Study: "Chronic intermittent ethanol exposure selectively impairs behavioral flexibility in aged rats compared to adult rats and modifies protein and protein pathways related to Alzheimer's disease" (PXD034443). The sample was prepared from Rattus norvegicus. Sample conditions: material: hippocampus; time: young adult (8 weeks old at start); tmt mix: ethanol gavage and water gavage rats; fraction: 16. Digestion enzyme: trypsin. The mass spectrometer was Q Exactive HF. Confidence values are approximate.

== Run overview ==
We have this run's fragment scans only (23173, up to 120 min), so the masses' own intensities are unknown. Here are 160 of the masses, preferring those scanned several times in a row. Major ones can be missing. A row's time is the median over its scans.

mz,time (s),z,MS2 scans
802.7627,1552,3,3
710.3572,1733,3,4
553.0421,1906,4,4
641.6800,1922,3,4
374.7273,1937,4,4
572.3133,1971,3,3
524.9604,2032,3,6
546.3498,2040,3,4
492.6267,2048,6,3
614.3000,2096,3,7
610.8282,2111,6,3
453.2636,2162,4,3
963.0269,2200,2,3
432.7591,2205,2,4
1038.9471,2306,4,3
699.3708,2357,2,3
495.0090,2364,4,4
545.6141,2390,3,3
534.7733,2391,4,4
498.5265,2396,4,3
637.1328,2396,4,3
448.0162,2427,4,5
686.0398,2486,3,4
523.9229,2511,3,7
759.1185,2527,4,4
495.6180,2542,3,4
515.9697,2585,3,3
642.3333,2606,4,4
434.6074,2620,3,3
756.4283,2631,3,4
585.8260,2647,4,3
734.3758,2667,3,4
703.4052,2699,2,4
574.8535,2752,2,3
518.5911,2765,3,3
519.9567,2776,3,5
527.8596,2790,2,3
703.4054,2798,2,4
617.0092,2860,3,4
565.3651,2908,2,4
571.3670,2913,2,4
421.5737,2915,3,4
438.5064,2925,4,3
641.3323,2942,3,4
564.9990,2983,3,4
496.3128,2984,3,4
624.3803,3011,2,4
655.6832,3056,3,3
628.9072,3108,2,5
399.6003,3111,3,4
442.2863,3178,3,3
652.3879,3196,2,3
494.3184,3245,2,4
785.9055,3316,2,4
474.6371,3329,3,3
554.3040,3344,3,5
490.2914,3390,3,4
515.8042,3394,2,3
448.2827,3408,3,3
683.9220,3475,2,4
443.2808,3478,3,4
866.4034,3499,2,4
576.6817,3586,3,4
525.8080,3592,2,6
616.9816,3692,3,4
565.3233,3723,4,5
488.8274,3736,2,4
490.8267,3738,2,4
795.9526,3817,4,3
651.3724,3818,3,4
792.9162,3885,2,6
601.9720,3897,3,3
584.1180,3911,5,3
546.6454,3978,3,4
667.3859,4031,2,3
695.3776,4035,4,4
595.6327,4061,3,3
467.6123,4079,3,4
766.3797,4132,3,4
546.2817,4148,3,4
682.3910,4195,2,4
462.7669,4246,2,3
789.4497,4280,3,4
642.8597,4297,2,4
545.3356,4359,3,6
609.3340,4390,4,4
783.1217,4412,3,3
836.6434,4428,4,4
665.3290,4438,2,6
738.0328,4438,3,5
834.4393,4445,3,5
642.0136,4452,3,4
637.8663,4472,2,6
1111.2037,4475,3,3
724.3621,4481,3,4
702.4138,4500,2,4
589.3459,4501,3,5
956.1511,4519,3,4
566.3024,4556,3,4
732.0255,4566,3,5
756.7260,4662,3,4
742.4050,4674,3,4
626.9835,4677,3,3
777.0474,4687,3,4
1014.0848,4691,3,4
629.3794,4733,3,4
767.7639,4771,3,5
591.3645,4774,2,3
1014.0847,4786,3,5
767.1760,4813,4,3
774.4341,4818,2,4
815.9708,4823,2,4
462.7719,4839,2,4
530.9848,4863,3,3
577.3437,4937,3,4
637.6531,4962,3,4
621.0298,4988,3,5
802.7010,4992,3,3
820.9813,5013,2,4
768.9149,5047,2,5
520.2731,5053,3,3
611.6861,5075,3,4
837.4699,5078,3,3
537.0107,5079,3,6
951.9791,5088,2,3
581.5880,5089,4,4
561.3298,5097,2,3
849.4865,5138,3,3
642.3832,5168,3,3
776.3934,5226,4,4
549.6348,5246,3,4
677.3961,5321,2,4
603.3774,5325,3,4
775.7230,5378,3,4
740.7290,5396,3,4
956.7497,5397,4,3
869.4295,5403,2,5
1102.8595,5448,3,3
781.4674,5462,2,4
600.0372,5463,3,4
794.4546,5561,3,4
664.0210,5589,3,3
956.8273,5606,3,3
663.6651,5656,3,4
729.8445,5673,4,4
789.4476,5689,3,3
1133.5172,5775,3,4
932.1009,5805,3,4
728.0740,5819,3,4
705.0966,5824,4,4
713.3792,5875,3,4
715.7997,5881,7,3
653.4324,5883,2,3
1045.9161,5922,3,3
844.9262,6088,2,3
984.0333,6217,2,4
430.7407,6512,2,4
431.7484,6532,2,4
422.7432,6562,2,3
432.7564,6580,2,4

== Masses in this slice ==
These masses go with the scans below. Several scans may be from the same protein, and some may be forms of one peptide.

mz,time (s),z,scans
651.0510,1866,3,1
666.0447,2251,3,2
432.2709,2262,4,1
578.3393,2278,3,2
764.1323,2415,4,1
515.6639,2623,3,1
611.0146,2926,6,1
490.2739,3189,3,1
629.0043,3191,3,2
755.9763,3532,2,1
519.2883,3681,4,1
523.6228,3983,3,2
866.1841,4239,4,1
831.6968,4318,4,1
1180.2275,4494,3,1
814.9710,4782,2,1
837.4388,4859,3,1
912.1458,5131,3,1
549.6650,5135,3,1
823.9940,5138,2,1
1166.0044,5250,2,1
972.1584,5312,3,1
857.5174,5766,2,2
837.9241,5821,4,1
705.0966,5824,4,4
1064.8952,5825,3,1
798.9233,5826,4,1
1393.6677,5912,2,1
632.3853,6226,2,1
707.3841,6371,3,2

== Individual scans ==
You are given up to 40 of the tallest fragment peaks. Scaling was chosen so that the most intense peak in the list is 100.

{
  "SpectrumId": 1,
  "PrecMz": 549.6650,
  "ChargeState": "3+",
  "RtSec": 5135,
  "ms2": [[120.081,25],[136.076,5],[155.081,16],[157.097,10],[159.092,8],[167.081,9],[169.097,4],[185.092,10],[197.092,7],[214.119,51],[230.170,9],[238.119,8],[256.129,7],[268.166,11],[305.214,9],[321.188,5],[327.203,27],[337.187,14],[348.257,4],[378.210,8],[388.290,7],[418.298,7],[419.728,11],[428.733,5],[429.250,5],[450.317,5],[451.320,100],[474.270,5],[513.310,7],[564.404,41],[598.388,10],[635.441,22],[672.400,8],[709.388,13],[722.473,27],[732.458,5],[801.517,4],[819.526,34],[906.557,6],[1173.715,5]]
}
What each peak is: 120.081 [imm. F]; 155.081 [int PG]; 157.097 [int SP-CO]; 167.081 [int SP-H2O]; 185.092 [int SP]; 197.092 [b2-NH3]; 214.119 [b2]; 238.119 [int PSA-H2O]; 256.129 [int PSA]; 268.166 [int PGL]; 305.214 [cleaved tag]; 327.203 [b3]; 451.320 [y1]; 474.270 [b4]; 564.404 [y2]; 635.441 [y3]; 722.473 [y4]; 801.517 [y5-H2O]; 819.526 [y5]; 906.557 [y6]; 1173.715 [y9]
Possible sequences:
1. VNLFPGLSPSALK(+304.21), probability 0.99
Protein: Tankyrase 1 binding protein 1 (Tnks1bp1, D3ZF26)

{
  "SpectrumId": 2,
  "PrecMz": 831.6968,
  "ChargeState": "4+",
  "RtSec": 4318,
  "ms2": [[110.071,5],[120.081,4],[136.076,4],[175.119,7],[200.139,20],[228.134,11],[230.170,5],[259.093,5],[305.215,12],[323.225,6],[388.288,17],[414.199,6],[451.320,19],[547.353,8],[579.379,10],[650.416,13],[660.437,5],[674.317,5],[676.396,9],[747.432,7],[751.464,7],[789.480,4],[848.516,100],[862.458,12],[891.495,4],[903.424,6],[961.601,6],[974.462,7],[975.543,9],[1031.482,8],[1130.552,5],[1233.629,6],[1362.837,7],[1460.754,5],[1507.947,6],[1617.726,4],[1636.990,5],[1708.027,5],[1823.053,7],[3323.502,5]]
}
What each peak is: 200.139 [a2]; 228.134 [b2]; 259.093 [int EE]; 305.215 [cleaved tag]; 414.199 [b4]; 451.320 [y1]; 547.353 [int NK(+304.21)]; 579.379 [y2]; 650.416 [y3]; 660.437 [int NK(+304.21)I]; 674.317 [b6]; 676.396 [int ENK(+304.21)]; 747.432 [int AENK(+304.21)]; 751.464 [y4]; 789.480 [int ENK(+304.21)I]; 848.516 [y5]; 903.424 [b8]; 961.601 [y6]; 974.462 [b9]; 1031.482 [b10]; 1130.552 [b11]; 1507.947 [y8]; 1636.990 [y9]; 1708.027 [y10]; 1823.053 [y11]
Possible sequences:
1. NIADLM(+15.99)TQAGVEELDAENK(+304.21)IPTAQK(+304.21), probability 0.99
Protein: Heat shock factor-binding protein 1 (Hsbp1, Q8K3X8)

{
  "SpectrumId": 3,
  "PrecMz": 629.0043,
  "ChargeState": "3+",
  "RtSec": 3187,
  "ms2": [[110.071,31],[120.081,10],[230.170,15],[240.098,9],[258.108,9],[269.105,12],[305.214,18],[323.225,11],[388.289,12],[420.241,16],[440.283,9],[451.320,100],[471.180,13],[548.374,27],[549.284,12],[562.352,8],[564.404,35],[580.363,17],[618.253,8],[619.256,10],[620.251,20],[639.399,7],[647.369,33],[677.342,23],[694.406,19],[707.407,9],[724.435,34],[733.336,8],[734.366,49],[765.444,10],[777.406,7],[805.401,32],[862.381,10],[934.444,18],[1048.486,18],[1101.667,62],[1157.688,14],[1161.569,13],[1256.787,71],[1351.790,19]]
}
What each peak is: 240.098 [int EQ-H2O]; 258.108 [int EQ]; 305.214 [cleaved tag]; 420.241 [b1]; 451.320 [y1]; 549.284 [b2]; 564.404 [y2]; 677.342 [b3]; 707.407 [y3-NH3]; 724.435 [y3]; 734.366 [b4]; 777.406 [a5]; 805.401 [b5]; 934.444 [b6]; 1048.486 [b7]; 1161.569 [b8]
Possible sequences:
1. (+304.21)-DEQGAENLC(+57.02)IK(+304.21), probability 0.99
Protein: Phosphatidylinositol 4-kinase alpha (Pi4ka, O08662)

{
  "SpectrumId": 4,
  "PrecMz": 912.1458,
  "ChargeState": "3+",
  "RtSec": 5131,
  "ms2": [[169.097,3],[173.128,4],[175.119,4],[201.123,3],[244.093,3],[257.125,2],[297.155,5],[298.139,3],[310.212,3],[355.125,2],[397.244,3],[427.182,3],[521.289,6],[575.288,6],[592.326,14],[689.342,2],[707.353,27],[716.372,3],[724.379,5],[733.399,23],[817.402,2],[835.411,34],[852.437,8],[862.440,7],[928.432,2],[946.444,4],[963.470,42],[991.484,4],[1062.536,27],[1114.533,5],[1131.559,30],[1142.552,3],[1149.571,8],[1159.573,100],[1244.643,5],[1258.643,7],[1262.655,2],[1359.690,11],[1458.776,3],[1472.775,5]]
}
What each peak is: 169.097 [int PA]; 173.128 [int SI-CO]; 175.119 [y1]; 201.123 [int SI]; 244.093 [int DQ]; 257.125 [int QQ]; 298.139 [int PAE]; 427.182 [int PAEE]; 521.289 [b2]; 592.326 [b3]; 689.342 [b4-H2O]; 707.353 [b4]; 716.372 [y7-NH3]; 733.399 [y7]; 817.402 [b5-H2O]; 835.411 [b5]; 862.440 [y8]; 946.444 [b6-NH3]; 963.470 [b6]; 991.484 [y9]; 1062.536 [b7]; 1131.559 [b8-H2O]; 1142.552 [y11-NH3]; 1149.571 [b8]; 1159.573 [y11]; 1244.643 [b9-H2O]; 1258.643 [y12]; 1262.655 [b9]; 1359.690 [y13]; 1458.776 [b11-H2O]; 1472.775 [y14]
Possible sequences:
1. (+304.21)-TDADQQVSILTVPAEEPGSFAVR, probability 0.99
Protein: Rab proteins geranylgeranyltransferase component A (Chm, G3V607)

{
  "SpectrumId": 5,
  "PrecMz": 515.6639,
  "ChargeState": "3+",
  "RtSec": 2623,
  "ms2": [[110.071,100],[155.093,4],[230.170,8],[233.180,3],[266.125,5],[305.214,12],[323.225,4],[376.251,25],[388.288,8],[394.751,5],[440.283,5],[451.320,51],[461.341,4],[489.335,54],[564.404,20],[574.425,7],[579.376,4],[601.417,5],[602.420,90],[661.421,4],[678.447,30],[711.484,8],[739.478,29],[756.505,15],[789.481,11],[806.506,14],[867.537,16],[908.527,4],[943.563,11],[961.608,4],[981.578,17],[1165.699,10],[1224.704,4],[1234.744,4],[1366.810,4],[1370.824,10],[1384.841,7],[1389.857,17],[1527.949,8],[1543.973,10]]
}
What each peak is: 110.071 [imm. H]; 266.125 [int HQ]; 305.214 [cleaved tag]; 376.251 [b1]; 451.320 [y1]; 461.341 [a2]; 489.335 [b2]; 564.404 [y2]; 574.425 [a3]; 602.420 [b3]; 661.421 [y3-NH3]; 678.447 [y3]; 711.484 [a4]; 739.478 [b4]; 789.481 [y4-NH3]; 806.506 [y4]; 867.537 [b5]; 943.563 [y5]; 981.578 [b6]
Possible sequences:
1. (+304.21)-AILHQNLK(+304.21), probability 0.99
Protein: Sorting nexin-27 (Snx27, Q8K4V4)

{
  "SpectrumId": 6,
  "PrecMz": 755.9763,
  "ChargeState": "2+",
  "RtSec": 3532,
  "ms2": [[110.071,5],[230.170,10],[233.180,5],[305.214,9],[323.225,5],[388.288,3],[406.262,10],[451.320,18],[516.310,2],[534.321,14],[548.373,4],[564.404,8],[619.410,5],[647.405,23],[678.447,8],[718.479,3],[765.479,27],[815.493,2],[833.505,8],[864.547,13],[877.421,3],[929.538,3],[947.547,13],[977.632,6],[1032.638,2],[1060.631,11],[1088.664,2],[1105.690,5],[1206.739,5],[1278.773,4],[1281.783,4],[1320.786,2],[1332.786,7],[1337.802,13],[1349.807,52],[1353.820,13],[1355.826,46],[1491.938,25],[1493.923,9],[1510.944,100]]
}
What each peak is: 305.214 [cleaved tag]; 406.262 [b1]; 451.320 [y1]; 516.310 [b2-H2O]; 534.321 [b2]; 564.404 [y2]; 619.410 [a3]; 647.405 [b3]; 678.447 [y3]; 765.479 [y4]; 815.493 [b5-H2O]; 833.505 [b5]; 864.547 [y5]; 929.538 [b6-H2O]; 947.547 [b6]; 977.632 [y6]; 1032.638 [a7]; 1060.631 [b7]; 1088.664 [y7-NH3]; 1105.690 [y7]; 1510.944 [p]
Possible sequences:
1. (+304.21)-TQLVSNLK(+304.21), probability 0.99
Protein: Aspartate aminotransferase, mitochondrial (Got2, P00507)

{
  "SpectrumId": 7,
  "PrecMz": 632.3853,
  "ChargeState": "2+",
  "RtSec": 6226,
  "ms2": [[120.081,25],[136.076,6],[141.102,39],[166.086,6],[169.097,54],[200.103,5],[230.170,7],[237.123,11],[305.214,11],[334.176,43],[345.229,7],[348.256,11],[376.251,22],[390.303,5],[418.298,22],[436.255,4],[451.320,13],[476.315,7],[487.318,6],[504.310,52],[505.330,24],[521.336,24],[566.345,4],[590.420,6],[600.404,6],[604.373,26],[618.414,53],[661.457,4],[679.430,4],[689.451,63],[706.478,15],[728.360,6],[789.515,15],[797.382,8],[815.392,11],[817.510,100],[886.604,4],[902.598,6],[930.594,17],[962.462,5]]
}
What each peak is: 120.081 [imm. F]; 141.102 [int PA-CO]; 166.086 [y1]; 169.097 [int PA]; 200.103 [int AQ]; 237.123 [y2]; 305.214 [cleaved tag]; 334.176 [y3]; 390.303 [a1]; 418.298 [b1]; 487.318 [b2-H2O]; 505.330 [b2]; 590.420 [a3]; 600.404 [b3-H2O]; 618.414 [b3]; 661.457 [a4]; 689.451 [b4]; 789.515 [a5]; 817.510 [b5]; 902.598 [a6]; 930.594 [b6]
Possible sequences:
1. (+304.21)-LSLAQLPAF, probability 0.99
Protein: Leukocyte receptor cluster member 8 (Leng8, A0A0G2K0W4)

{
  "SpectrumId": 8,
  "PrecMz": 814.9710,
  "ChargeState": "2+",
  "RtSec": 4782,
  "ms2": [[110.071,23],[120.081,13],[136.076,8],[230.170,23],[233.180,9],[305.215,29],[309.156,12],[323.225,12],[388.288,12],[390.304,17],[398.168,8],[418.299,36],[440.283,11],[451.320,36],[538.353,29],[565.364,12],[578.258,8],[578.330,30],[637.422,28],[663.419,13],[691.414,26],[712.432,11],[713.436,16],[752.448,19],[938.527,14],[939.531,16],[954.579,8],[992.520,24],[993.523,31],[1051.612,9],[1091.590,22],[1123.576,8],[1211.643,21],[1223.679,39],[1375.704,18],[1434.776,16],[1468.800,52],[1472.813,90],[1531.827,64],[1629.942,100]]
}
What each peak is: 305.215 [cleaved tag]; 390.304 [a1]; 418.299 [b1]; 451.320 [y1]; 538.353 [y2]; 578.330 [b2]; 637.422 [y3]; 663.419 [a3]; 691.414 [b3]; 752.448 [y4]; 938.527 [y5]; 939.531 [y5 iso1]; 992.520 [b5]; 1051.612 [y6]; 1091.590 [b6]; 1211.643 [y7]
Possible sequences:
1. (+304.21)-IC(+57.02)IWDVSK(+304.21), probability 0.99
Protein: Dual E2 ubiquitin-conjugating enzyme/E3 ubiquitin-protein ligase BIRC6 (Birc6, A0A0G2JZ53)

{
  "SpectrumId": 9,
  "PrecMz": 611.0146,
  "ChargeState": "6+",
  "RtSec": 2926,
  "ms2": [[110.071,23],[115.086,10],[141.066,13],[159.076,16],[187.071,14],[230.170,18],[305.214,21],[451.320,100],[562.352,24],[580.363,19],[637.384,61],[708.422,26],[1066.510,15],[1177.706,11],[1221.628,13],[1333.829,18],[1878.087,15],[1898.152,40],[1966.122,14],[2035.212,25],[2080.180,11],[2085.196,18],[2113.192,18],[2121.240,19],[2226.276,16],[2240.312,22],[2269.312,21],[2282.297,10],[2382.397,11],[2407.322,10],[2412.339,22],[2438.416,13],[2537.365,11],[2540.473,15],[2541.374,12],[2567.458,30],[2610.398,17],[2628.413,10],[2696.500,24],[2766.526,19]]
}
What each peak is: no ion series assigned
Possible sequences: unidentified

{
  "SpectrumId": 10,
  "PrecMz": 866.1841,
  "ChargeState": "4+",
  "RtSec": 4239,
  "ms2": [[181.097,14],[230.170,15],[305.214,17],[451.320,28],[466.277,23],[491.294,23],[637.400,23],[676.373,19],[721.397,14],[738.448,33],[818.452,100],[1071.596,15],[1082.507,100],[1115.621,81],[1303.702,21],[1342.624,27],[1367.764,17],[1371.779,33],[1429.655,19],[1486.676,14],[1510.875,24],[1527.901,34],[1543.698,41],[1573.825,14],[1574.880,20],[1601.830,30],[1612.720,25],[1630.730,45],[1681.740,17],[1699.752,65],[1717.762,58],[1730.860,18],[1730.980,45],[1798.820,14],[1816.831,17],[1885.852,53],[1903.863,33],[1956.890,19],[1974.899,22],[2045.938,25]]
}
What each peak is: 305.214 [cleaved tag]; 466.277 [y4]; 721.397 [y7]; 818.452 [y8]; 1082.507 [b6]; 1115.621 [y11]; 1303.702 [y13]; 1342.624 [b8]; 1429.655 [b9]; 1486.676 [b10]; 1543.698 [b11]; 1612.720 [b12-H2O]; 1630.730 [b12]; 1699.752 [b13-H2O]; 1717.762 [b13]; 1798.820 [b14-H2O]; 1816.831 [b14]; 1885.852 [b15-H2O]; 1903.863 [b15]; 1956.890 [b16-H2O]; 1974.899 [b16]; 2045.938 [b17]
Possible sequences:
1. (+304.21)-DRDFEDPYSGGSSVSAALSTPTVPGPTPPPR, probability 0.99
Protein: Src homology 2 domain containing F (Shf, F1M4K0)

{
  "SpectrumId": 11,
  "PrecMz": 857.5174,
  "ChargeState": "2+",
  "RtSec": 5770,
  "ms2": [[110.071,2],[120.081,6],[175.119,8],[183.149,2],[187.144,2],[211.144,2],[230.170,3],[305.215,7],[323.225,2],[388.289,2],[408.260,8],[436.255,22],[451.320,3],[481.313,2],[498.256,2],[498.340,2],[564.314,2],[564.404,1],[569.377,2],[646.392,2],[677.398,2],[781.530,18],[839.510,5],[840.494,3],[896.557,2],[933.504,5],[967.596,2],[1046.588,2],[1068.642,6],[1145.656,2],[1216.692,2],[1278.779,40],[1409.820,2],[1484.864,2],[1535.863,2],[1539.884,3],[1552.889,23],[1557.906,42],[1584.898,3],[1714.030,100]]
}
What each peak is: 175.119 [y1]; 305.215 [cleaved tag]; 408.260 [a1]; 436.255 [b1]; 481.313 [y4-NH3]; 498.256 [int PITAD]; 498.340 [y4]; 569.377 [y5]; 646.392 [b3]; 781.530 [y7]; 896.557 [y8]; 933.504 [b6]; 967.596 [y9]; 1046.588 [b7]; 1068.642 [y10]; 1145.656 [b8]; 1216.692 [b9]; 1278.779 [y12]; 1714.030 [p]
Possible sequences:
1. (+304.21)-MPITADLVAPILR, probability 0.99
Protein: Dual E2 ubiquitin-conjugating enzyme/E3 ubiquitin-protein ligase BIRC6 (Birc6, A0A0G2JZ53)

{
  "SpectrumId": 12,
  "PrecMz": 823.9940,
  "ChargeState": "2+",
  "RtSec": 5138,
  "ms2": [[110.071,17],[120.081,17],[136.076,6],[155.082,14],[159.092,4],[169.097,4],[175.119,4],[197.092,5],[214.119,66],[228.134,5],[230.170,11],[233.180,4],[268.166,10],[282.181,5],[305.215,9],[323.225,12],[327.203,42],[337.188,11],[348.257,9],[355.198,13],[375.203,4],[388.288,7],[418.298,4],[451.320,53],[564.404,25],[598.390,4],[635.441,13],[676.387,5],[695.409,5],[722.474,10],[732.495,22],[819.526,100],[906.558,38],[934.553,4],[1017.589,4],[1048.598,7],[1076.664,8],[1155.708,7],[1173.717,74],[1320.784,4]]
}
Same neutral mass as scan 1, in a different charge state and at about the same time. Shared peaks include scan 1's b3, y1, y2, y3, y4, y5, y6 and y9.
What each peak is: 120.081 [imm. F]; 155.082 [int PG]; 197.092 [b2-NH3]; 214.119 [b2]; 228.134 [int NL]; 268.166 [int PGL]; 305.215 [cleaved tag]; 327.203 [b3]; 355.198 [int PGLS]; 375.203 [int NLF]; 451.320 [y1]; 564.404 [y2]; 635.441 [y3]; 722.474 [y4]; 819.526 [y5]; 906.558 [y6]; 1076.664 [y8]; 1155.708 [y9-H2O]; 1173.717 [y9]; 1320.784 [y10]
Possible sequences:
1. VNLFPGLSPSALK(+304.21), probability 0.99
Protein: Tankyrase 1 binding protein 1 (Tnks1bp1, D3ZF26)

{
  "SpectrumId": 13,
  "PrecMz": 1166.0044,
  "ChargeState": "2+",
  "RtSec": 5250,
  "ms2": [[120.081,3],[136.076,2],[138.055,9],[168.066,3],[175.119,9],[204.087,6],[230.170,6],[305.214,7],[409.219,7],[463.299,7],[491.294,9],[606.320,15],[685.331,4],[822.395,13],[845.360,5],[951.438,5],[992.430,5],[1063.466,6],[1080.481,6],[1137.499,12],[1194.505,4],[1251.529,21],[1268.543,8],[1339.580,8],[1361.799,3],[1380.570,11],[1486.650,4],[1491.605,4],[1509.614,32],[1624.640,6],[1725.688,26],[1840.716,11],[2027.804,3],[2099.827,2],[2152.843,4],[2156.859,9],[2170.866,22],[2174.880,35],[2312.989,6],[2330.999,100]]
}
What each peak is: 120.081 [imm. F]; 136.076 [imm. Y]; 175.119 [y1]; 305.214 [cleaved tag]; 409.219 [y3]; 463.299 [a1]; 491.294 [b1]; 606.320 [b2]; 685.331 [y5]; 822.395 [b4]; 845.360 [y6]; 951.438 [b5]; 992.430 [y7]; 1063.466 [y8]; 1080.481 [b6]; 1137.499 [b7]; 1194.505 [y9]; 1251.529 [y10]; 1268.543 [b8]; 1339.580 [b9]; 1380.570 [y11]; 1486.650 [b10]; 1491.605 [y12-H2O]; 1509.614 [y12]; 1624.640 [y13]; 1725.688 [y14]; 1840.716 [y15]; 2330.999 [p]
Possible sequences:
1. (+304.21)-WDTDEEGMAFC(+57.02)FEYAR, probability 0.99
Protein: Sorting nexin-27 (Snx27, Q8K4V4)

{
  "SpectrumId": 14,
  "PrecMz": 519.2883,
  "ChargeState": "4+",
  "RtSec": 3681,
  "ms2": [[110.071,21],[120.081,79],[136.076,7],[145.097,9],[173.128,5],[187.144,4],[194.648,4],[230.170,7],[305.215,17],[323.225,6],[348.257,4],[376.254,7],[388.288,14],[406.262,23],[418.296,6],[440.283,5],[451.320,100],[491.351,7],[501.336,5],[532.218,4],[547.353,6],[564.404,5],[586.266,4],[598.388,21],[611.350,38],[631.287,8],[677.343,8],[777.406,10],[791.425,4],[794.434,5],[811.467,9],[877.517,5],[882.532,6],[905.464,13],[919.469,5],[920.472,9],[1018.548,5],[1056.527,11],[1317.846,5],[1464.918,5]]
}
What each peak is: 120.081 [imm. F]; 305.215 [cleaved tag]; 451.320 [y1]; 547.353 [b2]; 598.388 [y2]; 777.406 [b4]; 791.425 [int K(+304.21)DDQ]; 905.464 [b5]; 1018.548 [b6]
Possible sequences:
1. NK(+304.21)DDQITLDEFK(+304.21), probability 0.99
Protein: Visinin-like protein 1 (Vsnl1, P62762)

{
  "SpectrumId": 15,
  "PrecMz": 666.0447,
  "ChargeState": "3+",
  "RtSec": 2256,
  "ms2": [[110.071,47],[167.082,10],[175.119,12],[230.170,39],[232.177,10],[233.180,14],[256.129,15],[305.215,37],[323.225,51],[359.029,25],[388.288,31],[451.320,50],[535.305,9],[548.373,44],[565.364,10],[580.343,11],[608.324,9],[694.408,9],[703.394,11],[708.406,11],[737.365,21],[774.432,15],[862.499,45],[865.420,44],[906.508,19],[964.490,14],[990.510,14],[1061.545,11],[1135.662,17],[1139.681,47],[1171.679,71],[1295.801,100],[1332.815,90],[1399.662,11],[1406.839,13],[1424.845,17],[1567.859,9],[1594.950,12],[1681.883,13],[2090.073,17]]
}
What each peak is: 305.215 [cleaved tag]; 451.320 [y1]; 565.364 [y2]; 694.408 [y3]; 862.499 [y5]
Possible sequences:
1. K(+304.21)SSVEGLEPAENK(+304.21), probability 0.55
2. (+304.21)-KSSVEGLEPAENK(+304.21), probability 0.15
3. none of these, probability 0.30
Protein: Signal recognition particle 14 kDa protein (Srp14, A0A8I5Y6U5), if the peptide is right

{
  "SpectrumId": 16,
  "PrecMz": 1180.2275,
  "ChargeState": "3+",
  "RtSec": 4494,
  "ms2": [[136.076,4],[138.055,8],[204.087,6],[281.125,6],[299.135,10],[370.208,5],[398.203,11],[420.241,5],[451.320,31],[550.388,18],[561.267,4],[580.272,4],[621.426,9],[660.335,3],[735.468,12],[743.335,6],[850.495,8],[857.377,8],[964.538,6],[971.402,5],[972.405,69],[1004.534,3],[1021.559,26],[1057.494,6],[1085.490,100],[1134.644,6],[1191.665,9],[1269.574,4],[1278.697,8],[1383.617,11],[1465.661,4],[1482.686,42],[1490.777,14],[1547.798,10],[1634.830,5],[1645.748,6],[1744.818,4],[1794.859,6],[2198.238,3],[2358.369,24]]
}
What each peak is: 136.076 [imm. Y]; 281.125 [int PSN-H2O]; 299.135 [int PSN]; 398.203 [int PSNV]; 420.241 [b1]; 451.320 [y1]; 550.388 [y2]; 561.267 [int PSNVY]; 580.272 [b2]; 621.426 [y3]; 660.335 [int PSNVYV]; 735.468 [y4]; 743.335 [b3]; 850.495 [y5]; 857.377 [b4]; 964.538 [y6]; 972.405 [b5]; 1004.534 [y7-NH3]; 1021.559 [y7]; 1057.494 [a6]; 1085.490 [b6]; 1134.644 [y8]; 1191.665 [y9]; 1269.574 [b8]; 1278.697 [y10]; 1383.617 [b9]; 1465.661 [b10-NH3]; 1482.686 [b10]; 1490.777 [y12]; 1547.798 [y13]; 1634.830 [y14]; 1645.748 [b11]; 1744.818 [b12]; 1794.859 [y15]
Possible sequences:
1. (+304.21)-DC(+57.02)YNDLPSNVYVC(+57.02)SGPDSGLGNDNAVK(+304.21), probability 0.99
Protein: Rab proteins geranylgeranyltransferase component A (Chm, G3V607)

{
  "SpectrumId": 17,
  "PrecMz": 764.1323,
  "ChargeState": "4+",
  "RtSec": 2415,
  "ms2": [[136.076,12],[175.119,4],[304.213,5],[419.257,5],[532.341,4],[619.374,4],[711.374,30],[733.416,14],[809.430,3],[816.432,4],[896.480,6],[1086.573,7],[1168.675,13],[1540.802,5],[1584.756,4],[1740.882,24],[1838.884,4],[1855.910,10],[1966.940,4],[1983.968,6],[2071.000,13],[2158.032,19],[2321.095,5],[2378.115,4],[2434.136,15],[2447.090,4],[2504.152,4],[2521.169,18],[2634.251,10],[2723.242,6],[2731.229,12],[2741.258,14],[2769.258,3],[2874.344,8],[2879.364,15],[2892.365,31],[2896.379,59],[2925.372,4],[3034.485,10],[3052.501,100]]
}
What each peak is: 136.076 [imm. Y]; 175.119 [y1]; 304.213 [y2(2+)]; 419.257 [b1]; 532.341 [b2]; 619.374 [b3]; 733.416 [b5]; 896.480 [b6]; 1168.675 [y6]; 1540.802 [y9]; 1740.882 [y11]; 1838.884 [y12-NH3]; 1855.910 [y12]; 1966.940 [y13-NH3]; 1983.968 [y13]; 2071.000 [y14]; 2158.032 [y15]; 2321.095 [y16]; 2378.115 [y17]; 2447.090 [b19]; 2504.152 [y19-H2O]
Possible sequences:
1. (+304.21)-NLSGGYSSQDAEEQDREFEK(+304.21)R, probability 0.99
Protein: Tankyrase 1 binding protein 1 (Tnks1bp1, D3ZF26)

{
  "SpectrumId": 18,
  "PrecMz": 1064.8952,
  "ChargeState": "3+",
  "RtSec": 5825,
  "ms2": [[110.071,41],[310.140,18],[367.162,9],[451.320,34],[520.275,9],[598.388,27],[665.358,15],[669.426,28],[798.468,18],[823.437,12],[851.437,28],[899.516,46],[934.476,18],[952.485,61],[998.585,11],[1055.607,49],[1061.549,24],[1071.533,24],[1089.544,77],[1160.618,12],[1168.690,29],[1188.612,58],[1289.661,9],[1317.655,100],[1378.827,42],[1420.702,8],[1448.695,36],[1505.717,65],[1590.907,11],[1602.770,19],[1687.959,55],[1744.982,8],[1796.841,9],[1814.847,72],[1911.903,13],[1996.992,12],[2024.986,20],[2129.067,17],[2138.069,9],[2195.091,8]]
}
What each peak is: 110.071 [imm. H]; 310.140 [int PPD]; 367.162 [int GPPD]; 451.320 [y1]; 520.275 [int PPDPI]; 598.388 [y2]; 665.358 [b3]; 669.426 [y3]; 798.468 [y4]; 823.437 [a4]; 851.437 [b4]; 899.516 [y5]; 934.476 [b5-H2O]; 952.485 [b5]; 998.585 [y6]; 1055.607 [y7]; 1061.549 [a6]; 1071.533 [b6-H2O]; 1089.544 [b6]; 1160.618 [a7]; 1168.690 [y8]; 1188.612 [b7]; 1289.661 [a8]; 1317.655 [b8]; 1378.827 [y10]; 1420.702 [a9]; 1448.695 [b9]; 1505.717 [b10]; 1590.907 [y12]; 1602.770 [b11]; 1687.959 [y13]; 1744.982 [y14]; 1796.841 [b13-H2O]; 1814.847 [b13]; 1911.903 [b14]; 1996.992 [a15]; 2024.986 [b15]; 2138.069 [b16]; 2195.091 [b17]
Possible sequences:
1. (+304.21)-SSWWTHVEMGPPDPILGVTEAFK(+304.21), probability 0.99
Protein: Aspartate aminotransferase, mitochondrial (Got2, P00507)

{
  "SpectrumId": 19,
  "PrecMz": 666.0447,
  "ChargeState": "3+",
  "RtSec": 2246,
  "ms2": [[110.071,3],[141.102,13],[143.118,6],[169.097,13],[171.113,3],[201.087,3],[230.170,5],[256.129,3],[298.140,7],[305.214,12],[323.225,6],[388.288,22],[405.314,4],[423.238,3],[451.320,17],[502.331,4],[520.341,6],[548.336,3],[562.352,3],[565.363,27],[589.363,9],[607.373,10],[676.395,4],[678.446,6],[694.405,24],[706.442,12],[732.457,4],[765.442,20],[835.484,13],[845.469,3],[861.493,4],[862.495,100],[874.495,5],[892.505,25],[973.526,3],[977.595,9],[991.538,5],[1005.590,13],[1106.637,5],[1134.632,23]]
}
What each peak is: 141.102 [int PA-CO]; 143.118 [int GL-CO]; 169.097 [int PA]; 171.113 [int GL]; 201.087 [int AE]; 298.140 [int EPA]; 305.214 [cleaved tag]; 405.314 [a1]; 423.238 [y5-NH3(2+)]; 451.320 [y1]; 502.331 [b2-H2O]; 520.341 [b2]; 548.336 [y2-NH3]; 565.363 [y2]; 589.363 [b3-H2O]; 607.373 [b3]; 676.395 [y3-H2O]; 678.446 [a4]; 694.405 [y3]; 706.442 [b4]; 765.442 [y4]; 835.484 [b5]; 845.469 [y5-NH3]; 862.495 [y5]; 874.495 [b6-H2O]; 892.505 [b6]; 973.526 [y6-H2O]; 977.595 [a7]; 991.538 [y6]; 1005.590 [b7]; 1106.637 [a8]; 1134.632 [b8]
Possible sequences:
1. K(+304.21)SSVEGLEPAENK(+304.21), probability 0.75
2. (+304.21)-KSSVEGLEPAENK(+304.21), probability 0.25
Protein: Signal recognition particle 14 kDa protein (Srp14, A0A8I5Y6U5)

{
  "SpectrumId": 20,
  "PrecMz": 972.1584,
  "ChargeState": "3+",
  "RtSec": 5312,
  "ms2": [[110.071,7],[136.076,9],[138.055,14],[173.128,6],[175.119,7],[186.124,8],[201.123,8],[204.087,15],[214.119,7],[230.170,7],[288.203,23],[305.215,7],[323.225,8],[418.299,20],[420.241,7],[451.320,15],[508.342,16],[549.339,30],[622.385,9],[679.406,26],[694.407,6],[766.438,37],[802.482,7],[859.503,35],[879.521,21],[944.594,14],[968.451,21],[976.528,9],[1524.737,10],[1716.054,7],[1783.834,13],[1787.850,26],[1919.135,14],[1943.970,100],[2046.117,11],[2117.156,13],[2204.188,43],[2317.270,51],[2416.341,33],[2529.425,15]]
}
What each peak is: 136.076 [imm. Y]; 186.124 [a2]; 214.119 [b2]; 305.215 [cleaved tag]; 451.320 [y1]; 508.342 [y2]; 622.385 [y3]; 679.406 [y4]; 766.438 [y5]; 879.521 [y6]
Possible sequences:
1. NVYNSSIGVQSDEIDLSDVLSGNGK(+304.21), probability 0.90
Protein: Dual E2 ubiquitin-conjugating enzyme/E3 ubiquitin-protein ligase BIRC6 (Birc6, A0A0G2JZ53)

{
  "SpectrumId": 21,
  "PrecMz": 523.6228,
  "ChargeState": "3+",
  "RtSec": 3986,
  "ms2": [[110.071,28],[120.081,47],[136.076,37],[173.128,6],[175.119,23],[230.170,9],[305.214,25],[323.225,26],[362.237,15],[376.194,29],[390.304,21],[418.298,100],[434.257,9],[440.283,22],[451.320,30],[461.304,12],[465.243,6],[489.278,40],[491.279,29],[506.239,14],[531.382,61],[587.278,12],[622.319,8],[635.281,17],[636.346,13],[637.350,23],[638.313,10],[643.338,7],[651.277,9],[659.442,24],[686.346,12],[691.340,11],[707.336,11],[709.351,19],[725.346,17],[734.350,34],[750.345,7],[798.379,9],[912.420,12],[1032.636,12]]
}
What each peak is: 120.081 [imm. F]; 175.119 [y1]; 305.214 [cleaved tag]; 376.194 [y3]; 390.304 [a1]; 418.298 [b1]; 489.278 [y4]; 531.382 [b2]; 636.346 [y5]; 659.442 [b3]
Possible sequences:
1. (+304.21)-IIQNC(+57.02)FLSNR, probability 0.99
Protein: Phosphatidylinositol 4-kinase alpha (Pi4ka, O08662)

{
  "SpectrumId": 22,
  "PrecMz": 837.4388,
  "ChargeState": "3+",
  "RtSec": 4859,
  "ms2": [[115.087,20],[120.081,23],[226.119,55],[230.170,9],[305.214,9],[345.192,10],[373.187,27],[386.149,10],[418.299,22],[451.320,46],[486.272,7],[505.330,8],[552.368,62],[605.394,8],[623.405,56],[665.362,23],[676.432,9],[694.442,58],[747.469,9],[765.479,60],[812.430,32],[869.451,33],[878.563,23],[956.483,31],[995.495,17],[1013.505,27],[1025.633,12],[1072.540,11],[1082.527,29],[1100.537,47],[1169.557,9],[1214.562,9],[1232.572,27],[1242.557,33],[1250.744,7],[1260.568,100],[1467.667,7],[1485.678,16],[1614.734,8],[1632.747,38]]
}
What each peak is: 120.081 [imm. F]; 226.119 [int PQ]; 305.214 [cleaved tag]; 373.187 [int PQF]; 386.149 [int C(+57.02)PQ]; 418.299 [b1]; 451.320 [y1]; 486.272 [int PQFL]; 505.330 [b2]; 552.368 [y2]; 605.394 [y3-H2O]; 623.405 [y3]; 665.362 [b3]; 676.432 [y4-H2O]; 694.442 [y4]; 747.469 [y5-H2O]; 765.479 [y5]; 812.430 [b4]; 869.451 [b5]; 878.563 [y6]; 956.483 [b6]; 995.495 [b7-H2O]; 1013.505 [b7]; 1025.633 [y7]; 1072.540 [a8]; 1082.527 [b8-H2O]; 1100.537 [b8]; 1232.572 [a9]; 1242.557 [b9-H2O]; 1250.744 [y9]; 1260.568 [b9]; 1467.667 [b11-H2O]; 1485.678 [b11]; 1614.734 [b12-H2O]; 1632.747 [b12]
Possible sequences:
1. (+304.21)-ISC(+57.02)FGSGSC(+57.02)PQFLAAATK(+304.21), probability 0.99
Protein: Dual E2 ubiquitin-conjugating enzyme/E3 ubiquitin-protein ligase BIRC6 (Birc6, A0A0G2JZ53)

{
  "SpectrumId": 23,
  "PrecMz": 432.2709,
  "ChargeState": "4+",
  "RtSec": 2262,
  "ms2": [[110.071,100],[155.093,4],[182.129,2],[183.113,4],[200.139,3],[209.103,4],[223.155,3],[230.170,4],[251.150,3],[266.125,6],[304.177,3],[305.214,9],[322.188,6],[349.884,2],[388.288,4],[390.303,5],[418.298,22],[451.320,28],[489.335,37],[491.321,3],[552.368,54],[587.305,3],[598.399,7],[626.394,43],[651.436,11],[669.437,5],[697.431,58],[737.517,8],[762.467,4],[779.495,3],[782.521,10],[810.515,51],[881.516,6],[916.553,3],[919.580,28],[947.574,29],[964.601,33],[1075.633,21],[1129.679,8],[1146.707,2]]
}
What each peak is: 110.071 [imm. H]; 209.103 [int AH]; 223.155 [int IH-CO]; 251.150 [int IH]; 266.125 [int HQ]; 305.214 [cleaved tag]; 322.188 [int HAI]; 390.303 [a1]; 418.298 [b1]; 451.320 [y1]; 489.335 [b2]; 552.368 [y2]; 598.399 [a3]; 626.394 [b3]; 651.436 [y3]; 669.437 [a4]; 697.431 [b4]; 762.467 [y4-NH3]; 779.495 [y4]; 782.521 [a5]; 810.515 [b5]; 916.553 [y5]; 919.580 [a6]; 947.574 [b6]; 1075.633 [b7]
Possible sequences:
1. (+304.21)-LAHAIHQVTK(+304.21), probability 0.99
Protein: Aspartate aminotransferase, mitochondrial (Got2, P00507)

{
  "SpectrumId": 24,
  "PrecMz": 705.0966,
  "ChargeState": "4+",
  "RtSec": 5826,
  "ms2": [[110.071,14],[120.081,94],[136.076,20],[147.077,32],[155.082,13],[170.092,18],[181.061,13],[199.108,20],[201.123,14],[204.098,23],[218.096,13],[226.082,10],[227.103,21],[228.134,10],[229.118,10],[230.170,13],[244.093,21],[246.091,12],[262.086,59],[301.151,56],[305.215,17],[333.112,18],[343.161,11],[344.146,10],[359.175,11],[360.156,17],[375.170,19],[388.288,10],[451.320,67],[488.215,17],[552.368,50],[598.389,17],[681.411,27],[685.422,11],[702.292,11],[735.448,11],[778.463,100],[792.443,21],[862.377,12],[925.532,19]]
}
What each peak is: 120.081 [imm. F]; 199.108 [int PE-CO]; 201.123 [int ID-CO]; 227.103 [int PE]; 228.134 [int LN]; 229.118 [int ID]; 244.093 [int DQ]; 262.086 [b2]; 305.215 [cleaved tag]; 343.161 [int DLN]; 344.146 [int IDD]; 360.156 [int PFD]; 375.170 [b3]; 451.320 [y1]; 488.215 [int PFDQ]; 552.368 [y2]; 681.411 [y3]; 778.463 [y4]; 862.377 [b7]; 925.532 [y5]
Possible sequences:
1. NM(+15.99)IPFDQMTIDDLNEVFPETK(+304.21), probability 0.80
2. NMIP(+15.99)FDQMTIDDLNEVFPETK(+304.21), probability 0.05
3. none of these, probability 0.15
Protein: ATP synthase peripheral stalk subunit d, mitochondrial (Atp5pd, P31399)

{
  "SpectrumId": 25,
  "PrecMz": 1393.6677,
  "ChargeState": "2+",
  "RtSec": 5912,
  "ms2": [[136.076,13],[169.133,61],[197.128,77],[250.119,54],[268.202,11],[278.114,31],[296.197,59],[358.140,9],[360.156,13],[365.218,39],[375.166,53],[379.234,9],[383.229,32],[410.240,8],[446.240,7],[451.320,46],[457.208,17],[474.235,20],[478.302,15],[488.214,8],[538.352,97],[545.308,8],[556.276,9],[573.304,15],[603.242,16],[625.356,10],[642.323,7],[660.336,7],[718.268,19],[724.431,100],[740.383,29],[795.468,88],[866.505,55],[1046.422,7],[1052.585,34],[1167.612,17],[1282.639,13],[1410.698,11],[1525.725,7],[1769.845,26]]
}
What each peak is: 136.076 [imm. Y]; 169.133 [int PV-CO]; 197.128 [int PV]; 250.119 [a2]; 278.114 [b2]; 296.197 [int PVV]; 358.140 [b3-NH3]; 360.156 [int DPF]; 375.166 [b3]; 383.229 [int PVVS]; 446.240 [a4]; 451.320 [y1]; 457.208 [b4-NH3]; 474.235 [b4]; 488.214 [int PFDQ]; 538.352 [y2]; 545.308 [a5]; 556.276 [b5-NH3]; 573.304 [b5]; 603.242 [int PFDQD]; 625.356 [int PVVSIE]; 642.323 [b6-H2O]; 660.336 [b6]; 718.268 [int PFDQDD]; 724.431 [y3]; 795.468 [y4]; 866.505 [y5]; 1052.585 [y6]; 1167.612 [y7]; 1282.639 [y8]; 1410.698 [y9]; 1525.725 [y10]; 1769.845 [y12]
Possible sequences:
1. NYPVVSIEDPFDQDDWAAWSK(+304.21), probability 0.99
Protein: Gamma-enolase (Eno2, P07323)

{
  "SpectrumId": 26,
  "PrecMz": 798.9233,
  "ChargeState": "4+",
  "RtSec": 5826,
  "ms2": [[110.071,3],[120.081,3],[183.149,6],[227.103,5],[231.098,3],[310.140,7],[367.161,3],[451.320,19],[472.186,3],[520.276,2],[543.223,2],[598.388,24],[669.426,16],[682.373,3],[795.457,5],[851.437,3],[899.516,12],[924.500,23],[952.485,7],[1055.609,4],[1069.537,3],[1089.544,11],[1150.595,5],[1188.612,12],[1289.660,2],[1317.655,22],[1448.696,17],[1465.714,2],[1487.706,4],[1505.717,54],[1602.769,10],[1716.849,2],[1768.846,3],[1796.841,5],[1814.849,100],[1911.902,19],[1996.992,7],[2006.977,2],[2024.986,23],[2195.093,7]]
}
The same neutral mass as scan 18, at another charge and at about the same time. The peaks in common include that scan's b14, b15, b17, y1, y2, y3, y5 and y7.
What each peak is: 110.071 [imm. H]; 120.081 [imm. F]; 231.098 [int TE]; 310.140 [int PPD]; 367.161 [int GPPD]; 451.320 [y1]; 520.276 [int PPDPI]; 598.388 [y2]; 669.426 [y3]; 851.437 [b4]; 899.516 [y5]; 952.485 [b5]; 1055.609 [y7]; 1069.537 [b16(2+)]; 1089.544 [b6]; 1188.612 [b7]; 1289.660 [a8]; 1317.655 [b8]; 1448.696 [b9]; 1487.706 [b10-H2O]; 1505.717 [b10]; 1602.769 [b11]; 1796.841 [b13-H2O]; 1814.849 [b13]; 1911.902 [b14]; 1996.992 [a15]; 2006.977 [b15-H2O]; 2024.986 [b15]; 2195.093 [b17]
Possible sequences:
1. (+304.21)-SSWWTHVEMGPPDPILGVTEAFK(+304.21), probability 0.99
Protein: Aspartate aminotransferase, mitochondrial (Got2, P00507)

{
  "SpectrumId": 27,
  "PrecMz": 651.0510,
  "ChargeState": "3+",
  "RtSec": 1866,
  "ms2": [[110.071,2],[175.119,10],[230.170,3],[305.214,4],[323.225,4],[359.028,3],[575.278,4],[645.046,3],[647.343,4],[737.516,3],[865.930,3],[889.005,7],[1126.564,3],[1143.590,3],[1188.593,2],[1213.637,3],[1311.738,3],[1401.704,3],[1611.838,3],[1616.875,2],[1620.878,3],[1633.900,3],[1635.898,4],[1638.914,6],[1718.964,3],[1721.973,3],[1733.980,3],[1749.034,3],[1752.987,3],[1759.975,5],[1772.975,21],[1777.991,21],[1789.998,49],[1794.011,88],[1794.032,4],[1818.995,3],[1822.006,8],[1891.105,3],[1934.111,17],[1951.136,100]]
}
What each peak is: 175.119 [y1]; 305.214 [cleaved tag]; 575.278 [y5]; 645.046 [p-H2O(3+)]; 737.516 [b1]; 1126.564 [y10-NH3]; 1143.590 [y10]; 1951.136 [p]
Possible sequences:
1. (+304.21)-K(+304.21)APAPFRPSSER, probability 0.90
Protein: Tankyrase 1 binding protein 1 (Tnks1bp1, D3ZF26)

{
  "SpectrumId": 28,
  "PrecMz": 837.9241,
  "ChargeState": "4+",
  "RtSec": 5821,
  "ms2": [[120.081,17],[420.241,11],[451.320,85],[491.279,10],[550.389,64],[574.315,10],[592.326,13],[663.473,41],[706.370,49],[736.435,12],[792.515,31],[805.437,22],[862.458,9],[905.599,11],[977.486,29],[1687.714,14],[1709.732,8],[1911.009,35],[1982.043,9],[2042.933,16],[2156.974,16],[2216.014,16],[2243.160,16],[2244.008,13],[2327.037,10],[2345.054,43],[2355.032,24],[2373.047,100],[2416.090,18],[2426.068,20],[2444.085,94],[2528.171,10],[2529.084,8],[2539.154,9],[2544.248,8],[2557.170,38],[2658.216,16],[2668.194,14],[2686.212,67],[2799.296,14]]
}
What each peak is: 120.081 [imm. F]; 420.241 [b1]; 451.320 [y1]; 491.279 [b2]; 550.389 [y2]; 574.315 [b3-H2O]; 592.326 [b3]; 663.473 [y3]; 706.370 [b4]; 792.515 [y4]; 805.437 [b5]; 862.458 [b6]; 905.599 [y5]; 977.486 [b7]; 1911.009 [y14]; 1982.043 [y15]; 2042.933 [b17]; 2156.974 [b18]; 2216.014 [a19]; 2243.160 [y18]; 2244.008 [b19]; 2345.054 [a20]; 2355.032 [b20-H2O]; 2373.047 [b20]; 2416.090 [a21]; 2426.068 [b21-H2O]; 2444.085 [b21]; 2539.154 [b22-H2O]; 2544.248 [y21]; 2557.170 [b22]; 2658.216 [a23]; 2668.194 [b23-H2O]; 2686.212 [b23]; 2799.296 [b24]
Possible sequences:
1. (+304.21)-DATNVGDEGGFAPNILENSEALELVK(+304.21) with a calcium ion in place of two protons (+37.947 Da) (unlocalised), probability 0.90
Protein: Gamma-enolase (Eno2, P07323)

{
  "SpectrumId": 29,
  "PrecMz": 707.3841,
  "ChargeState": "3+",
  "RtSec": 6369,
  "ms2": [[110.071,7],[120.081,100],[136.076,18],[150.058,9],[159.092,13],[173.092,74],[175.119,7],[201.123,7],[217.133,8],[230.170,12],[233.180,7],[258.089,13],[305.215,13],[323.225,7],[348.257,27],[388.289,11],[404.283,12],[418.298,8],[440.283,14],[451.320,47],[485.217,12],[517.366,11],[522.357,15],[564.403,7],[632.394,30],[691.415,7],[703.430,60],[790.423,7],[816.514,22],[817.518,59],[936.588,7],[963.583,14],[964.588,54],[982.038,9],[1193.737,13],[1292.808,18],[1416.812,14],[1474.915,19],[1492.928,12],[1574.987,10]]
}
What each peak is: no ion series assigned
Possible sequences: no reliable match

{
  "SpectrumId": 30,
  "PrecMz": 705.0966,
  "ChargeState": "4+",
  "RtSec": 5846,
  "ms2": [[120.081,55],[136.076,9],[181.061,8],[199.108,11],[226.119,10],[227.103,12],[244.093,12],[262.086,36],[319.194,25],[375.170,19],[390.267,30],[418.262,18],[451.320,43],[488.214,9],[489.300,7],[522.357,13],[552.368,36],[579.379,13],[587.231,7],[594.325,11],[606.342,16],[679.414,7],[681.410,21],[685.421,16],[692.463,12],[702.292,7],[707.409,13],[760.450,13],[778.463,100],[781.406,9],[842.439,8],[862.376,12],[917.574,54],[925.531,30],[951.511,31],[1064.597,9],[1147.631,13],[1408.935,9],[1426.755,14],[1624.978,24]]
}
What each peak is: 120.081 [imm. F]; 199.108 [int PE-CO]; 227.103 [int PE]; 244.093 [int DQ]; 262.086 [b2]; 375.170 [b3]; 451.320 [y1]; 488.214 [int PFDQ]; 552.368 [y2]; 681.410 [y3]; 760.450 [y4-H2O]; 778.463 [y4]; 862.376 [b7]; 925.531 [y5]
Possible sequences:
1. NM(+15.99)IPFDQMTIDDLNEVFPETK(+304.21), probability 0.90
Protein: ATP synthase peripheral stalk subunit d, mitochondrial (Atp5pd, P31399)

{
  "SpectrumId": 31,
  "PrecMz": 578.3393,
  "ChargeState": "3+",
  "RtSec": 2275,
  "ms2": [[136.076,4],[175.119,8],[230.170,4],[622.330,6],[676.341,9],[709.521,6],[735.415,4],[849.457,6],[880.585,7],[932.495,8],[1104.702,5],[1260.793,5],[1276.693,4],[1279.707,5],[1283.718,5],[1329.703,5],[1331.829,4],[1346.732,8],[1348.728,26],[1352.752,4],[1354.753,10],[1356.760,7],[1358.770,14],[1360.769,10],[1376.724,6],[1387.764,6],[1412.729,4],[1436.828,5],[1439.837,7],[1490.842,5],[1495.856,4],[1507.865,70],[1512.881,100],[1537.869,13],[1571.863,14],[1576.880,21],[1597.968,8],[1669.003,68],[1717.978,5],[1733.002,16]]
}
What each peak is: 136.076 [imm. Y]; 175.119 [y1]; 622.330 [y6]; 709.521 [a1]; 735.415 [y7]; 849.457 [y8]; 932.495 [y9-CH4SO]; 1104.702 [b5-CH4SO]; 1260.793 [b7-CH4SO]; 1331.829 [b8-CH4SO]; 1733.002 [p]
Possible sequences:
1. (+304.21)-K(+304.21)M(+15.99)NLGVGAYR, probability 0.90
Protein: Aspartate aminotransferase, mitochondrial (Got2, P00507)

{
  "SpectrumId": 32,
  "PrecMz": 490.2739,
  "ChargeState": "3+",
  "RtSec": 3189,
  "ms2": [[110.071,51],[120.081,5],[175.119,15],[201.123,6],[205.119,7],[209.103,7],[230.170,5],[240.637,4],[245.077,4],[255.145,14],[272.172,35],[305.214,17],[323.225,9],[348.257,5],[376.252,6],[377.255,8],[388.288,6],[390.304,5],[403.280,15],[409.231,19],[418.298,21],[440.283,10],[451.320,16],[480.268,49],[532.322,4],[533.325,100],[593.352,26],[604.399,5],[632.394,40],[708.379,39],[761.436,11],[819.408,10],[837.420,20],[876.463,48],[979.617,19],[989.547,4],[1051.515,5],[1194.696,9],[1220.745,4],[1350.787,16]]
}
What each peak is: 110.071 [imm. H]; 175.119 [y1]; 205.119 [y3(2+)]; 209.103 [int AH]; 240.637 [y4(2+)]; 245.077 [int ED]; 255.145 [y2-NH3]; 272.172 [y2]; 305.214 [cleaved tag]; 390.304 [a1]; 409.231 [y3]; 418.298 [b1]; 480.268 [y4]; 533.325 [b2]; 593.352 [y5]; 604.399 [a3]; 632.394 [b3]; 708.379 [y6]; 761.436 [b4]; 819.408 [y7-H2O]; 837.420 [y7]; 876.463 [b5]; 989.547 [b6]; 1051.515 [y9]
Possible sequences:
1. (+304.21)-LDVEDIAHPR, probability 0.99
Protein: A-kinase anchor protein 11 (Akap11, Q62924)

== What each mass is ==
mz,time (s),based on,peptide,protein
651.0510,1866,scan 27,(+304.21)-K(+304.21)APAPFRPSSER,Tnks1bp1
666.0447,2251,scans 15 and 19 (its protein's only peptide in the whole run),K(+304.21)SSVEGLEPAENK(+304.21) (site uncertain),Srp14 (rests on one peptide)
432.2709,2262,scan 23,(+304.21)-LAHAIHQVTK(+304.21),Got2
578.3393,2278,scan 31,(+304.21)-K(+304.21)M(+15.99)NLGVGAYR,Got2
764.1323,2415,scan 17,(+304.21)-NLSGGYSSQDAEEQDREFEK(+304.21)R,Tnks1bp1
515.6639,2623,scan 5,(+304.21)-AILHQNLK(+304.21),Snx27
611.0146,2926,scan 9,unlabelled,-
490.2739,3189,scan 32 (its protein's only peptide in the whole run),(+304.21)-LDVEDIAHPR,Akap11 (rests on one peptide)
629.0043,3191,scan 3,(+304.21)-DEQGAENLC(+57.02)IK(+304.21),Pi4ka
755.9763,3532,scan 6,(+304.21)-TQLVSNLK(+304.21),Got2
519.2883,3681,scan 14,NK(+304.21)DDQITLDEFK(+304.21),Vsnl1
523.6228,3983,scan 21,(+304.21)-IIQNC(+57.02)FLSNR,Pi4ka
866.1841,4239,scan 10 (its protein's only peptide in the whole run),(+304.21)-DRDFEDPYSGGSSVSAALSTPTVPGPTPPPR,Shf (rests on one peptide)
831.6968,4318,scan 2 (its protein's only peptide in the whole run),NIADLM(+15.99)TQAGVEELDAENK(+304.21)IPTAQK(+304.21),Hsbp1 (rests on one peptide)
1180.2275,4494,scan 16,(+304.21)-DC(+57.02)YNDLPSNVYVC(+57.02)SGPDSGLGNDNAVK(+304.21),Chm
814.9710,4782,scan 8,(+304.21)-IC(+57.02)IWDVSK(+304.21),Birc6
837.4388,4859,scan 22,(+304.21)-ISC(+57.02)FGSGSC(+57.02)PQFLAAATK(+304.21),Birc6
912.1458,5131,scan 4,(+304.21)-TDADQQVSILTVPAEEPGSFAVR,Chm
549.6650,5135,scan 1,VNLFPGLSPSALK(+304.21),Tnks1bp1
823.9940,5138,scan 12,VNLFPGLSPSALK(+304.21),Tnks1bp1
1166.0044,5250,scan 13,(+304.21)-WDTDEEGMAFC(+57.02)FEYAR,Snx27
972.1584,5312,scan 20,NVYNSSIGVQSDEIDLSDVLSGNGK(+304.21),Birc6
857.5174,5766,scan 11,(+304.21)-MPITADLVAPILR,Birc6
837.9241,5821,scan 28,(+304.21)-DATNVGDEGGFAPNILENSEALELVK(+304.21) with a calcium ion in place of two protons (+37.947 Da) (unlocalised),Eno2
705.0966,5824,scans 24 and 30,NM(+15.99)IPFDQMTIDDLNEVFPETK(+304.21),Atp5pd
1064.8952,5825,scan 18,(+304.21)-SSWWTHVEMGPPDPILGVTEAFK(+304.21),Got2
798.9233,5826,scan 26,(+304.21)-SSWWTHVEMGPPDPILGVTEAFK(+304.21),Got2
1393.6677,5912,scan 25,NYPVVSIEDPFDQDDWAAWSK(+304.21),Eno2
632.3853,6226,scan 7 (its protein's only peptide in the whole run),(+304.21)-LSLAQLPAF,Leng8 (rests on one peptide)
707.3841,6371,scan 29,unlabelled,-

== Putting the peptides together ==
- Scans 1, 12, 17 and 27: 3 peptides of Tankyrase 1 binding protein 1 (Tnks1bp1, D3ZF26). These scans cover residues 139-150, 901-921 and 1621-1633 of its 1705 residues.
- Scans 3 and 21: 2 peptides of Phosphatidylinositol 4-kinase alpha (Pi4ka, O08662). These scans cover residues 445-455 and 2071-2080 of its 2096 residues.
- Scans 4 and 16: 2 peptides of Rab proteins geranylgeranyltransferase component A (Chm, G3V607). These scans cover residues 463-485 and 560-586 of its 650 residues.
- Scans 5 and 13: 2 peptides of Sorting nexin-27 (Snx27, Q8K4V4). These scans cover residues 199-206 and 475-490 of its 539 residues.
- Scans 6, 18, 23, 26 and 31: 4 peptides of Aspartate aminotransferase, mitochondrial (Got2, P00507). These scans cover residues 30-52, 59-68, 356-363 and 421-430 of its 430 residues.
- Scans 8, 11, 20 and 22: 4 peptides of Dual E2 ubiquitin-conjugating enzyme/E3 ubiquitin-protein ligase BIRC6 (Birc6, A0A0G2JZ53). These scans cover residues 448-465, 469-476, 1593-1617 and 3766-3778 of its 4949 residues.
- Scans 25 and 28: 2 peptides of Gamma-enolase (Eno2, P07323). These scans cover residues 203-228 and 286-306 of its 434 residues.